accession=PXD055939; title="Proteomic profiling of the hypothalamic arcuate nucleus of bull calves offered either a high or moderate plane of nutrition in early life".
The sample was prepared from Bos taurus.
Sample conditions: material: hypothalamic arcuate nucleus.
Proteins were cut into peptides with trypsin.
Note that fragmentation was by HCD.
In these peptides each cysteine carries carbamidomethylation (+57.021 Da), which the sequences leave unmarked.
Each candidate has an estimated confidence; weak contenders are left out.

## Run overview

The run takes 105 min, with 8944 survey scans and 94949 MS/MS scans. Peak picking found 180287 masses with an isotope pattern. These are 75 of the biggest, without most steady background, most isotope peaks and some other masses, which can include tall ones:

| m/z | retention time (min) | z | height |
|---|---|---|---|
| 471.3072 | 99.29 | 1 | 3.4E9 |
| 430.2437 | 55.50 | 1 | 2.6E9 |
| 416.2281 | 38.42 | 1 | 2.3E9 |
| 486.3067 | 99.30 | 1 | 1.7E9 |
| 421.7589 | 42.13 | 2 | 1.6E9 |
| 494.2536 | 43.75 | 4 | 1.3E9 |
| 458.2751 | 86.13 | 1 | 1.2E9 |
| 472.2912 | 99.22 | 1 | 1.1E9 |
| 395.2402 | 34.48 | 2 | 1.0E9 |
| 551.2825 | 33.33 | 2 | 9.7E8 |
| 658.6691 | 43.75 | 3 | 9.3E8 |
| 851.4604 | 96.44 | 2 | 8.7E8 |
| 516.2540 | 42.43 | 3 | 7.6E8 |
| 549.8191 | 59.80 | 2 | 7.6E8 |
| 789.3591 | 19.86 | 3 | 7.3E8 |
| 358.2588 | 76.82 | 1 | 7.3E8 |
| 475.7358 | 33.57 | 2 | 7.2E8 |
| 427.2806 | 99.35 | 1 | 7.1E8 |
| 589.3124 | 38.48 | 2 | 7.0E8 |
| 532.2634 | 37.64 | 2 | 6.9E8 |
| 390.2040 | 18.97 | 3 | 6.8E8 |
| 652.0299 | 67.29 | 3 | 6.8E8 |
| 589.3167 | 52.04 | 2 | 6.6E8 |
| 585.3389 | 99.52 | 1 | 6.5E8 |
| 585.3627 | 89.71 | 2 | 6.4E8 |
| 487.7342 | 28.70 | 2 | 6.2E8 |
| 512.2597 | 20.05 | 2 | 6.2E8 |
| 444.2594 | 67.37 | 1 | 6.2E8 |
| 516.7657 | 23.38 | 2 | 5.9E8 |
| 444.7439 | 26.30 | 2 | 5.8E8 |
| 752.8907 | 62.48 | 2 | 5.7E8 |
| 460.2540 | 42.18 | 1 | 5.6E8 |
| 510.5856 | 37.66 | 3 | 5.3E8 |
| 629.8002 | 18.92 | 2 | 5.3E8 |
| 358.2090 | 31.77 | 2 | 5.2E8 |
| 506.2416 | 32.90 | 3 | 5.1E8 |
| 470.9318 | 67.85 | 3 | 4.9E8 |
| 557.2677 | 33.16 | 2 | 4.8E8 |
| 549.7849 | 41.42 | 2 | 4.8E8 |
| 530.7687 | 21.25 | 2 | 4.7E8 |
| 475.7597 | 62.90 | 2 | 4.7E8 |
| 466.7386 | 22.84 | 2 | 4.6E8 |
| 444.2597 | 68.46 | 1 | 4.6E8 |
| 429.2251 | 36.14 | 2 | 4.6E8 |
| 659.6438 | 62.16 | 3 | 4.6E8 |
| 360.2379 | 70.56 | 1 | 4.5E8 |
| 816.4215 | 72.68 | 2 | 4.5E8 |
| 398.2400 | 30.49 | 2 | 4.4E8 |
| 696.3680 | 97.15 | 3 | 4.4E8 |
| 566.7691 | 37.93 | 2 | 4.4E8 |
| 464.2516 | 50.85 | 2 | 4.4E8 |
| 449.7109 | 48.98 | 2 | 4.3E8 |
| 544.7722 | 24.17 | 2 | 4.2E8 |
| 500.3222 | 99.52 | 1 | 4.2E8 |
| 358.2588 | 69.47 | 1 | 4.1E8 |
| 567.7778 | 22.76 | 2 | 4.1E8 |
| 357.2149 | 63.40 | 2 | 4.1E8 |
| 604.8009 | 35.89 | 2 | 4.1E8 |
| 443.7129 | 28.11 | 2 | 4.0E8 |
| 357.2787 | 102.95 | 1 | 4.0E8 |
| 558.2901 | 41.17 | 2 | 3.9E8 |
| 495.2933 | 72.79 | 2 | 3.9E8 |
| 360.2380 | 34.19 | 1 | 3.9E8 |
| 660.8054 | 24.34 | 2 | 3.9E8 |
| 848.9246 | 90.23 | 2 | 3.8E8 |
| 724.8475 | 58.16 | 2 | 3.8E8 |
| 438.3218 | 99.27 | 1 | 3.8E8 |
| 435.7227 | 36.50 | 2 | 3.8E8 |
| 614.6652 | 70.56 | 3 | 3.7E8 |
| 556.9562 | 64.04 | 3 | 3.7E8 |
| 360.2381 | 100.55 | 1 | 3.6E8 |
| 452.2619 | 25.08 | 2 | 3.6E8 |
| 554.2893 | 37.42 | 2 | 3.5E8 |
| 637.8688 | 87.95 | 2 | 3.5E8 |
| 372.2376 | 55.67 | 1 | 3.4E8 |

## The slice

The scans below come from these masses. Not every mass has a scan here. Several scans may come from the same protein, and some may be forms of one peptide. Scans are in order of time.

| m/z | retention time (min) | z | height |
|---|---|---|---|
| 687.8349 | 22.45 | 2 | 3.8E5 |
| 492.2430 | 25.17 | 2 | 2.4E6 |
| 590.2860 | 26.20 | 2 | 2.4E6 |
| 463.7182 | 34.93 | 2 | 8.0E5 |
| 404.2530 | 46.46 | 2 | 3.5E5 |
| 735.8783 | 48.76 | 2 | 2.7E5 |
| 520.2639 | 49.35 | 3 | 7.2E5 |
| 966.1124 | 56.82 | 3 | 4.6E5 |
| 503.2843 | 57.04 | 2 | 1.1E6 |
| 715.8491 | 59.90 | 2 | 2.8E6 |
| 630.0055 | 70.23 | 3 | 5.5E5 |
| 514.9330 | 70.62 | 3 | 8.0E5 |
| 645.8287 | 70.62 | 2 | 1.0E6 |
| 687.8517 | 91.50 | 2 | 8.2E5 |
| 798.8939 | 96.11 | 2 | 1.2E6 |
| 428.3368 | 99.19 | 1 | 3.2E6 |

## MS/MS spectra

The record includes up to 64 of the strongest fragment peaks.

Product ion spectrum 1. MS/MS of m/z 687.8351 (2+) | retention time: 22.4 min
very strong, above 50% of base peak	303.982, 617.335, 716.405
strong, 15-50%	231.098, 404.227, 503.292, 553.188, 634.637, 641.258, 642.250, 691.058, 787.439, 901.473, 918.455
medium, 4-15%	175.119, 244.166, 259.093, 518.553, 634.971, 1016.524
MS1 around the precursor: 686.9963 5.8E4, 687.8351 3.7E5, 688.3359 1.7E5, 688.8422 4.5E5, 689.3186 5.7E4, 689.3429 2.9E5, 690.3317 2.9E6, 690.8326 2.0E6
Matched peaks:
175.119: y1 +R
404.227: y3 +QT
503.292: y4 +V
617.335: y5 +N
716.405: y6 +V
787.439: y7 +A
901.473: y8 +N
259.093: b2 +EE
641.258: b6-H2O
231.098: a2
What it could be:
#1 EETNNAVNVQTR - confident
Protein: threonine--tRNA ligase (TARS3, A0AAA9SG37)

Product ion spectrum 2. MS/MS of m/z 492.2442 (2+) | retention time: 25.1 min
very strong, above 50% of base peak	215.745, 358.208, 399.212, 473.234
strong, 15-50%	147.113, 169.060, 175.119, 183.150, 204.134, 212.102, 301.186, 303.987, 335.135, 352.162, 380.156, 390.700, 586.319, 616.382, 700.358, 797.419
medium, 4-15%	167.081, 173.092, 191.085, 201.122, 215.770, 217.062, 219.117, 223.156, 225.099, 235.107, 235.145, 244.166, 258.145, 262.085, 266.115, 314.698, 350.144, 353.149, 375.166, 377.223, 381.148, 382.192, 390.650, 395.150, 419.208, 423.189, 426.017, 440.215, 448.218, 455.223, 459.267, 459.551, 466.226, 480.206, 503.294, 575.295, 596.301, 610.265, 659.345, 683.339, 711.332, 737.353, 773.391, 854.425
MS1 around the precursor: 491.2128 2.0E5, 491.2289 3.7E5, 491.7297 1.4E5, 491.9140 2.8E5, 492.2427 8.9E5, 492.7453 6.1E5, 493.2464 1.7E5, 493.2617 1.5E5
Matched peaks:
147.113: y1 +K
204.134: y2 +G
301.186: y3 +P
358.208: y4 +G
473.234: y5 +D
586.319: y6 +L
700.358: y7 +N
797.419: y8 +P
399.212: y8^2
854.425: y9 +G
455.223: y5-H2O
683.339: y7-NH3
390.700: y8-NH3^2
419.208: y9-NH3^2
169.060: b2-H2O
266.115: b3-H2O
380.156: b4-H2O
212.102: internal PN
440.215: internal PNLD
What it could be:
#1 EGPNLDGPGK - confident
Protein: Hepatoma-derived growth factor-related protein 2 (HDGFL2, F1MT65)

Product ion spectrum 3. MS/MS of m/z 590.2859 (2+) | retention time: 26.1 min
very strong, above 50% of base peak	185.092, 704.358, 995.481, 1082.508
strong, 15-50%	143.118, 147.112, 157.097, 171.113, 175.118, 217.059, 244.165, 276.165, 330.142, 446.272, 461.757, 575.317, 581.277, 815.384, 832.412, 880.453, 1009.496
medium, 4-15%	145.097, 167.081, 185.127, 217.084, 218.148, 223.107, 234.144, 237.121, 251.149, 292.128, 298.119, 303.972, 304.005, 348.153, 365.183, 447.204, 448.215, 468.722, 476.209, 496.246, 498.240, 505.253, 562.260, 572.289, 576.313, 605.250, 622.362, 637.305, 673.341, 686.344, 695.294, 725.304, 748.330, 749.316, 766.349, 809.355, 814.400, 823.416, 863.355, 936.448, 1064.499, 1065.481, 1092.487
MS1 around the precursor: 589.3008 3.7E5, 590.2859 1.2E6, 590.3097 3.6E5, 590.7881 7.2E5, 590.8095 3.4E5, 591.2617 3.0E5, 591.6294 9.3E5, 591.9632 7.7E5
Matched peaks:
175.118: y1 +R
276.165: y2 +T
446.272: y4 +AV
575.317: y5 +E
704.358: y6 +E
832.412: y7 +Q
995.481: y8 +Y
498.240: y8^2
1082.508: y9 +S
185.092: b2 +PS
348.153: b3 +Y
476.209: b4 +Q
605.250: b5 +E
686.344: y6-H2O
814.400: y7-H2O
815.384: y7-NH3
1064.499: y9-H2O
1065.481: y9-NH3
167.081: b2-H2O
330.142: b3-H2O
157.097: a2
448.215: a4
581.277: precursor-H2O^2
143.118: internal AV-CO
171.113: internal AV
292.128: internal YQ
What it could be:
#1 PSYQEEAVTR - confident
Protein: Tripeptidyl-peptidase 1 (TPP1, Q0V8B6)

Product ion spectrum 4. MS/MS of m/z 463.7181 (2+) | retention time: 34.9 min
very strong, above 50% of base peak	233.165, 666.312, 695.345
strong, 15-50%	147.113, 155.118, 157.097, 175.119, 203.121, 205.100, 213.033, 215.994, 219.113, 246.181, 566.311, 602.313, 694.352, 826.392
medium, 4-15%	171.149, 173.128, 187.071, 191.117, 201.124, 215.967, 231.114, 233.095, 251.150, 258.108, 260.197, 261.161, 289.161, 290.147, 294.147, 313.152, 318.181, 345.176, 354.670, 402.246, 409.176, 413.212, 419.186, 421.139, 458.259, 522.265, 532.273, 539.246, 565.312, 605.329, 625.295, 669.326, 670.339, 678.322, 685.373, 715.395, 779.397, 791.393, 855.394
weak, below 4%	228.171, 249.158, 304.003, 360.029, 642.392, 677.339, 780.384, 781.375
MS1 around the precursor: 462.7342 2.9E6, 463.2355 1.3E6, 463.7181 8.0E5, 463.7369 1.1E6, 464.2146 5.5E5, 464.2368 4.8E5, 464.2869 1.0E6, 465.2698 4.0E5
Matched peaks:
147.113: y1 +K
294.147: y2 +M(ox)
409.176: y3 +D
522.265: y4 +L
669.326: y5 +F
855.394: y7 +GE
258.108: b3 +AGE
345.176: y3-CH4SO
458.259: y4-CH4SO
605.329: y5-CH4SO
791.393: y7-CH4SO
419.186: y7-H2O^2
What it could be:
#1 AGEFLDM(ox)K - fairly confident
Protein: Endosome-lysosome associated apoptosis and autophagy regulator 1 (ELAPOR1, A0AAA9SZ40)

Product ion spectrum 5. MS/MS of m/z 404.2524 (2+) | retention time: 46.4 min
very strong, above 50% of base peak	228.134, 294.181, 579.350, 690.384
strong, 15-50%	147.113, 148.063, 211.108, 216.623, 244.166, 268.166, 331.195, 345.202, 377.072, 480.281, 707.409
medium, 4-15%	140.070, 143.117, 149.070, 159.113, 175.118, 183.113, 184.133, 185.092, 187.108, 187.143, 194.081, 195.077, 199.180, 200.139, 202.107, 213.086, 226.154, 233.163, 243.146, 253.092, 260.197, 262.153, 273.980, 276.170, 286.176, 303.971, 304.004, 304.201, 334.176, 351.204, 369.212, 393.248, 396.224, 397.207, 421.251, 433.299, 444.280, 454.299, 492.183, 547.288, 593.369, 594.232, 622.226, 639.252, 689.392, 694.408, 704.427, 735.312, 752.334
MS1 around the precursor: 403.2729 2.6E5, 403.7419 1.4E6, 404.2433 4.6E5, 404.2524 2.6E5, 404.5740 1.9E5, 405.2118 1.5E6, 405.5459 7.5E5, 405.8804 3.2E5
Matched peaks: no ion series assigned
What it could be: unknown

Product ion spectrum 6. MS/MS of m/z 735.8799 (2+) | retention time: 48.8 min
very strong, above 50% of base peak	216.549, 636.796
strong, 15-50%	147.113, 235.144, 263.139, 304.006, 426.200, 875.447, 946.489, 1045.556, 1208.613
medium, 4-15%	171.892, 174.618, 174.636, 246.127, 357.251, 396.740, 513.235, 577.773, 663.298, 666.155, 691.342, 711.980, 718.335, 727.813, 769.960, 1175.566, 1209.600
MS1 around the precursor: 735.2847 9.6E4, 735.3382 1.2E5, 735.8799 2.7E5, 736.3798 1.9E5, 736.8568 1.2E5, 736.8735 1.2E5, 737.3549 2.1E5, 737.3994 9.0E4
Matched peaks:
147.113: y1 +K
357.251: y3 +PL
875.447: y8
946.489: y9 +A
1045.556: y10 +V
1208.613: y11 +Y
263.139: b2 +VY
426.200: b3 +Y
235.144: a2
What it could be:
#1 VYYVATSSDQPLK - confident
Protein: WD repeat domain 17 (WDR17, A0ABI0P4D0)

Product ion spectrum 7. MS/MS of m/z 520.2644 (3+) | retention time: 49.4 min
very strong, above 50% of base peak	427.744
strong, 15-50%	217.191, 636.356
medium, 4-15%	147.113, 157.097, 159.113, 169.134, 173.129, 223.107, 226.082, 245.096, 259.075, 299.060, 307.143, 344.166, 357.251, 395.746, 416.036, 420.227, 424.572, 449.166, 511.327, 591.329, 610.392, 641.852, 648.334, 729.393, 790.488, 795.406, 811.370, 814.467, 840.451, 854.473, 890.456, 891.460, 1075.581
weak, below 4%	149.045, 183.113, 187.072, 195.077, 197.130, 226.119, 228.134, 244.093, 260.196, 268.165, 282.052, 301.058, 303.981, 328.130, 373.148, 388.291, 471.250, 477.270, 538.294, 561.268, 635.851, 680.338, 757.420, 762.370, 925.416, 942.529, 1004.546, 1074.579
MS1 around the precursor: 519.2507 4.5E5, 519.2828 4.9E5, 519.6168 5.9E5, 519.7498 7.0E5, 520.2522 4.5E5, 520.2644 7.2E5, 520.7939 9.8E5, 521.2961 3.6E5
Matched peaks:
147.113: y1 +K
388.291: y3 +IK
840.451: y7
477.270: y8^2 +L
591.329: y10^2 +DL
641.852: y11^2 +T
259.075: b2-H2O
What it could be:
#1 (ac)-SM(ox)TDLLHAEDIKK - fairly confident
Protein: Parvalbumin alpha (PVALB, Q0VCG3)

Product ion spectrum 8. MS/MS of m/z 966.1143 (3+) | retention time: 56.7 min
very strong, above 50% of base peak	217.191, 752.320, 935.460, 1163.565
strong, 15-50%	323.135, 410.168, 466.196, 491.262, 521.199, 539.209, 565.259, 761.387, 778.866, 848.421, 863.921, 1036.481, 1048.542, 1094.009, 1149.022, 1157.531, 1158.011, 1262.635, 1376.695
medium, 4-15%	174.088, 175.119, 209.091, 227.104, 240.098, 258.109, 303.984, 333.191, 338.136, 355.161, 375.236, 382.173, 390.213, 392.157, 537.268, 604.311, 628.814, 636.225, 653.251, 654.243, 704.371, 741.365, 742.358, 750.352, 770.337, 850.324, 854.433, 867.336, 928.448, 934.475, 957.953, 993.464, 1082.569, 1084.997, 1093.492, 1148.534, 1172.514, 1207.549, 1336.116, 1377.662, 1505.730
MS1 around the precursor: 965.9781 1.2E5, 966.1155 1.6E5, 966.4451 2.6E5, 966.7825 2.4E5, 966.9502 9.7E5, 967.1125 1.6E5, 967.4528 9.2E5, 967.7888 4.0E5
Matched peaks:
175.119: y1 +R
375.236: y3 +TV
604.311: y5 +ND
741.365: y6 +H
854.433: y7 +L
1082.569: y9 +DL
750.352: y14^2
778.866: y15^2 +G
863.921: y17^2 +GL
928.448: y18^2 +E
1036.481: y20^2 +SE
1093.492: y21^2 +N
1157.531: y22^2 +Q
227.104: b2 +EP
1084.997: y21-NH3^2
1148.534: y22-H2O^2
1149.022: y22-NH3^2
209.091: b2-H2O
338.136: b3-H2O
466.196: b4-H2O
565.259: b5-H2O
355.161: internal PEQ
What it could be:
#1 EPEQVQNSEEGLGGGSSEDLLHNDTVR - confident
Protein: Hepatoma-derived growth factor-related protein 2 (HDGFL2, F1MT65)
Looks chimeric with: EPNSENVDISSGGGVTGWK (2+), giving y2 333.191, y3 390.213, y4 491.262, y7 704.371, b7 770.337, y9 848.421, y10 935.460, y11 1048.542, y12 1163.565, b11 1172.514, y13 1262.635, y15 1505.730

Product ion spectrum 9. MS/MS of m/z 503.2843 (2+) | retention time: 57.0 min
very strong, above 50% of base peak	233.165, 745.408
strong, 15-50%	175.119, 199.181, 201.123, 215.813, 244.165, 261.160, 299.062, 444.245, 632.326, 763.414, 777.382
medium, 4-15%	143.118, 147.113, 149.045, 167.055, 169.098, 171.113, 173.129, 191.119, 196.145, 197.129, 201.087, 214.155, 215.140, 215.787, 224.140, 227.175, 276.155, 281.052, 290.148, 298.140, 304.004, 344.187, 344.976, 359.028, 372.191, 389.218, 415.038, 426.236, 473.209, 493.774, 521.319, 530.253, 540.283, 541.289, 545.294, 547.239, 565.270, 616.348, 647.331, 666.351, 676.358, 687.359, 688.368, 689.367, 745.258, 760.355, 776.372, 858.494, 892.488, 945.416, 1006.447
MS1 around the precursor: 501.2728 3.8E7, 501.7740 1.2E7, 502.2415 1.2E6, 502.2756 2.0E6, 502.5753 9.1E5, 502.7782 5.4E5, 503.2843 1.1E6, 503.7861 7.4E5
Matched peaks:
147.113: y1 +K
276.155: y2 +E
444.245: y4 +PA
545.294: y5 +T
632.326: y6 +S
745.408: y7 +L
858.494: y8 +L
261.160: b2 +FL
426.236: y4-H2O
233.165: a2
169.098: internal PA
173.129: internal LS-CO
199.181: internal LL-CO
201.087: internal AE
201.123: internal LS
227.175: internal LL
298.140: internal PAE
What it could be:
#1 FLLSTPAEK - confident
Protein: Proenkephalin-B (PDYN, Q95104)

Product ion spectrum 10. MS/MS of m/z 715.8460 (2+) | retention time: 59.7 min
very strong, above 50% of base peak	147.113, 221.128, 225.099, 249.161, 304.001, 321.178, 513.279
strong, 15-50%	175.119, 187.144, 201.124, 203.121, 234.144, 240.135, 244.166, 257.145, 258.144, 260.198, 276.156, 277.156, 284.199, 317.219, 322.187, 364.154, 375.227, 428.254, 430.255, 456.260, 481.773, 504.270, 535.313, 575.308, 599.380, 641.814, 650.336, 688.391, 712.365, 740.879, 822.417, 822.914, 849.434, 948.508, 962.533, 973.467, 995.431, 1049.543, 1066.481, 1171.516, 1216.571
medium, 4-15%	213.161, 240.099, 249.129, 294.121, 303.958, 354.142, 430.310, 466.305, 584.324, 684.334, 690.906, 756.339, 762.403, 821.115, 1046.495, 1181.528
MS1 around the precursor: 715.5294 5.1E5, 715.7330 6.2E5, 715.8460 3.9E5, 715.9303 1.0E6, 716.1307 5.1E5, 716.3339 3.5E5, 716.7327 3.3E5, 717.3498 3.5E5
Against scan 7, this peptide measures about 128.09 Da lighter. Shared peaks include that scan's y1. Shifted by that mass: scan 7's y3 to 260.198 (y2 here), y7 to 712.365 (y6 here).
Matched peaks:
147.113: y1 +K
260.198: y2 +I
375.227: y3 +D
504.270: y4 +E
575.308: y5 +A
712.365: y6 +H
1171.516: b10
What it could be:
#1 (ac)-SM(ox)TDLLHAEDIK - leaning
Protein: Parvalbumin alpha (PVALB, Q0VCG3), if the peptide is right

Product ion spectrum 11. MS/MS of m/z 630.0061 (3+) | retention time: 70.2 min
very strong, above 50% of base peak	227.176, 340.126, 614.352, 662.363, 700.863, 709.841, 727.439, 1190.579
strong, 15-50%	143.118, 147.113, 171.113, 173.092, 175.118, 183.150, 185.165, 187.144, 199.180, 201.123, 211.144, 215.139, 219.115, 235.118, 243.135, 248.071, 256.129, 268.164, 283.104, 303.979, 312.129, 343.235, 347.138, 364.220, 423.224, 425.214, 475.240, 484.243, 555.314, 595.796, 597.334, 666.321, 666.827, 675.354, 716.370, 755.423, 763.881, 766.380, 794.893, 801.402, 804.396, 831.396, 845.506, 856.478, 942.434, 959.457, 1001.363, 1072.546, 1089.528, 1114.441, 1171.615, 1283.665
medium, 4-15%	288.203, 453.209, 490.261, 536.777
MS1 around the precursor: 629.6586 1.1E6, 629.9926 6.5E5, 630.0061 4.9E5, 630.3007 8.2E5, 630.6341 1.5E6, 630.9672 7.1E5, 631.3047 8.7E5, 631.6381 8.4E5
Matched peaks:
147.113: y1 +K
343.235: y3 +PV
555.314: y5 +PD
755.423: y7 +SL
856.478: y8 +T
1283.665: y12
171.113: b2 +VA
801.402: y15-NH3^2
143.118: a2
What it could be:
#1 VAVPHTPGLCTSLPDPVK - fairly confident
Protein: Endosome-lysosome associated apoptosis and autophagy regulator 1 (ELAPOR1, A0AAA9SZ40)
Looks chimeric with: EGGGGISCVLQDGHVFEK (3+), giving y3 423.224, y6 716.370, y7 831.396, y8 959.457, y9 1072.546, y10 1171.615

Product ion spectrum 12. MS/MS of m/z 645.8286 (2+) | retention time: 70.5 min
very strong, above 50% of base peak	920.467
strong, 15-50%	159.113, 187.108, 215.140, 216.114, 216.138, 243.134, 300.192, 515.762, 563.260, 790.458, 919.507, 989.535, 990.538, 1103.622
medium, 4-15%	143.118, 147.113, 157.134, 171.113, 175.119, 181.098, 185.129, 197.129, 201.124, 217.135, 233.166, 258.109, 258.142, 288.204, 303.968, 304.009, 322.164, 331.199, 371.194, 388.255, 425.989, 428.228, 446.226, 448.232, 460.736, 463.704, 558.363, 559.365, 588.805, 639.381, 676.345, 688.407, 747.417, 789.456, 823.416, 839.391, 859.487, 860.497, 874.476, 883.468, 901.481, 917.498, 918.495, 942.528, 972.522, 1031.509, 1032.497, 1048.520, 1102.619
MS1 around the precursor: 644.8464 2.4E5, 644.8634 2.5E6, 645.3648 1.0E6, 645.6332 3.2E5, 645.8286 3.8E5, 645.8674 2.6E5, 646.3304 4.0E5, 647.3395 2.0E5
Matched peaks:
175.119: y1 +R
288.204: y2 +I
448.232: y3 +C
563.260: y4 +D
676.345: y5 +I
823.416: y6 +F
920.467: y7 +P
460.736: y7^2
1048.520: y8 +Q
243.134: b2 +LE
371.194: b3 +Q
1031.509: y8-NH3
515.762: y8-H2O^2
215.140: a2
What it could be:
#1 LEQPFIDCIR - confident
Protein: Prolyl endopeptidase (PREPL, F1MZK8)
Looks chimeric with: SVLAETEGILQK (2+), giving y1 147.113, b2 187.108, b3 300.192, y3 388.255, y5 558.363, y8 917.498

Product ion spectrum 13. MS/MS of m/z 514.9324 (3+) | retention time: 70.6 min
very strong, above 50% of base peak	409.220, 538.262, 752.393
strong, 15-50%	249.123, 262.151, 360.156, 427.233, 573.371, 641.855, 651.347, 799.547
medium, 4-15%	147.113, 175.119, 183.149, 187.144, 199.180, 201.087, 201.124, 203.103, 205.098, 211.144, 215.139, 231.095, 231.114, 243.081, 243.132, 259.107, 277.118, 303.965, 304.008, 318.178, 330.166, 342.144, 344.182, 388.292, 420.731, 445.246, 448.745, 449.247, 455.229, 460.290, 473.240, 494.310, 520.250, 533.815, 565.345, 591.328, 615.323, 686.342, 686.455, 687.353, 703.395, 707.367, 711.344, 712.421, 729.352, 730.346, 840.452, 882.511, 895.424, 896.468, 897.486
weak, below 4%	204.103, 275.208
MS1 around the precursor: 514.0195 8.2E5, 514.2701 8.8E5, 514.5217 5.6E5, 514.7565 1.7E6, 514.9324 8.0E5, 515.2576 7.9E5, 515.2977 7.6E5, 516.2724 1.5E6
Relative to scan 7, the neutral mass is about 16.00 Da lighter. The peaks in common include that scan's y1, y3, y7, y10^2 and y11^2.
Matched peaks:
147.113: y1 +K
275.208: y2 +K
388.292: y3 +I
703.395: y6 +AED
840.452: y7 +H
420.731: y7^2
533.815: y9^2 +LL
591.328: y10^2 +D
641.855: y11^2 +T
707.367: y12^2 +M
615.323: y5-NH3
243.081: b2-H2O
What it could be:
#1 (ac)-SMTDLLHAEDIKK - fairly confident
Protein: Parvalbumin alpha (PVALB, Q0VCG3)
Looks chimeric with: TEIIILATR (2+), giving y1 175.119, b2 231.095, b3 344.182, y4 460.290, y5 573.371, y6 686.455

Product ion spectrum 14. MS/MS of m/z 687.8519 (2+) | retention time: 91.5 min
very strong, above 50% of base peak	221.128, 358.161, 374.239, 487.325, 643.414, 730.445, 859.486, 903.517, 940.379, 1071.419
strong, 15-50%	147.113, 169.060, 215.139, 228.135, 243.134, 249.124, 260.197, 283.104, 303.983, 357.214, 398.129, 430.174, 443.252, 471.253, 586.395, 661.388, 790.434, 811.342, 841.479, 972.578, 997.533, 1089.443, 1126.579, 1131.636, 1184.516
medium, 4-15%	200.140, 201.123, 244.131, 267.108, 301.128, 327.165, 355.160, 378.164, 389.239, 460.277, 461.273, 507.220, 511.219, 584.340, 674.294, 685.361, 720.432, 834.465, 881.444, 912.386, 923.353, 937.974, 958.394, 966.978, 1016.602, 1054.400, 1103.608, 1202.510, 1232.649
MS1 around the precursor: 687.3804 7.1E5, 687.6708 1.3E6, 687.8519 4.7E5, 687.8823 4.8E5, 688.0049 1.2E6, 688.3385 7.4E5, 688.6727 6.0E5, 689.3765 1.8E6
Matched peaks:
147.113: y1 +K
389.239: y3 +LE
460.277: y4 +A
720.432: y6 +FL
834.465: y7 +N
997.533: y8 +Y
1126.579: y9 +E
249.124: b2 +TF
378.164: b3 +E
443.252: y4-NH3
221.128: a2
What it could be:
#1 TFEYNFLALEK - confident
Protein: Endosome-lysosome associated apoptosis and autophagy regulator 1 (ELAPOR1, A0AAA9SZ40)
Looks chimeric with: LEDILESINSIK (2+), giving b2 243.134, y2 260.197, b3 358.161, y4 461.273, y6 661.388, y7 790.434, y8 903.517, y9 1016.602

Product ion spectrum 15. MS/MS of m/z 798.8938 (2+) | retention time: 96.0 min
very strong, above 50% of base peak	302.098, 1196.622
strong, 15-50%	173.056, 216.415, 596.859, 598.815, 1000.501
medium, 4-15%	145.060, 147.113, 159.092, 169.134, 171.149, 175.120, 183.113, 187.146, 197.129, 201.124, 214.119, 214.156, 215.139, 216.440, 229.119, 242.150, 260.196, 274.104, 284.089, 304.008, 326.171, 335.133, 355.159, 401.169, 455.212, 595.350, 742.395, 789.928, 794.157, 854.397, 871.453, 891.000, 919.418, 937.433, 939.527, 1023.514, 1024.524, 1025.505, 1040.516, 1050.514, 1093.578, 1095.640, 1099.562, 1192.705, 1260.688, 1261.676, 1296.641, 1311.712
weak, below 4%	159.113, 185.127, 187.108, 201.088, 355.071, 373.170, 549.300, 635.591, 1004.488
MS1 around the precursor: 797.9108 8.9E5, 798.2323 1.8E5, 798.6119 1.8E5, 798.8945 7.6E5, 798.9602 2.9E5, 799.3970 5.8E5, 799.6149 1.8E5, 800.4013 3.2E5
Matched peaks:
147.113: y1 +K
260.196: y2 +I
595.350: y5 +STF
871.453: y7 +EF
1000.501: y8 +E
1099.562: y9 +V
1196.622: y10 +P
598.815: y10^2
173.056: b2 +DG
302.098: b3 +E
401.169: b4 +V
284.089: b3-H2O
145.060: a2
274.104: a3
373.170: a4
169.134: internal VP-CO
197.129: internal VP
201.124: internal EV-CO
229.119: internal EV
326.171: internal EVP
455.212: internal PVEE
What it could be:
#1 DGEVPVEEFSTFIK - confident
Protein: Peptidyl-prolyl cis-trans isomerase FKBP10 (FKBP10, Q2HJ89)

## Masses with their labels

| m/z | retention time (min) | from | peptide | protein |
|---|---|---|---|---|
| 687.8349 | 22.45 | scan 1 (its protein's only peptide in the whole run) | EETNNAVNVQTR | TARS3 (rests on one peptide) |
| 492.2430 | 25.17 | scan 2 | EGPNLDGPGK | HDGFL2 |
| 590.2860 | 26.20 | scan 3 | PSYQEEAVTR | TPP1 |
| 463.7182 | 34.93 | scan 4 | AGEFLDM(ox)K | ELAPOR1 |
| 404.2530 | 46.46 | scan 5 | no label | - |
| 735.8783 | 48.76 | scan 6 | VYYVATSSDQPLK | WDR17 |
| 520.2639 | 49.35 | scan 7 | (ac)-SM(ox)TDLLHAEDIKK | PVALB |
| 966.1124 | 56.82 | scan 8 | EPEQVQNSEEGLGGGSSEDLLHNDTVR | HDGFL2 |
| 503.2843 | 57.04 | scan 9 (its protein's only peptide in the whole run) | FLLSTPAEK | PDYN (rests on one peptide) |
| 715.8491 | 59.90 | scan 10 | (ac)-SM(ox)TDLLHAEDIK (uncertain) | PVALB, if the peptide is right |
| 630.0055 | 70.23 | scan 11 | VAVPHTPGLCTSLPDPVK | ELAPOR1 |
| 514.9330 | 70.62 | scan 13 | (ac)-SMTDLLHAEDIKK | PVALB |
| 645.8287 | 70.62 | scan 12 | LEQPFIDCIR | PREPL |
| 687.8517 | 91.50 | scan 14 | TFEYNFLALEK | ELAPOR1 |
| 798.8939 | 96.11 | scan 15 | DGEVPVEEFSTFIK | FKBP10 |
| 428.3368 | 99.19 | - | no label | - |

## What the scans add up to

- Scans 2 and 8: 2 peptides of Hepatoma-derived growth factor-related protein 2 (HDGFL2, F1MT65). These scans cover residues 617-653 of its 673 residues.
- Scans 4, 11 and 14: 3 peptides of Endosome-lysosome associated apoptosis and autophagy regulator 1 (ELAPOR1, A0AAA9SZ40). These scans cover residues 70-87, 97-104 and 661-671 of its 1006 residues.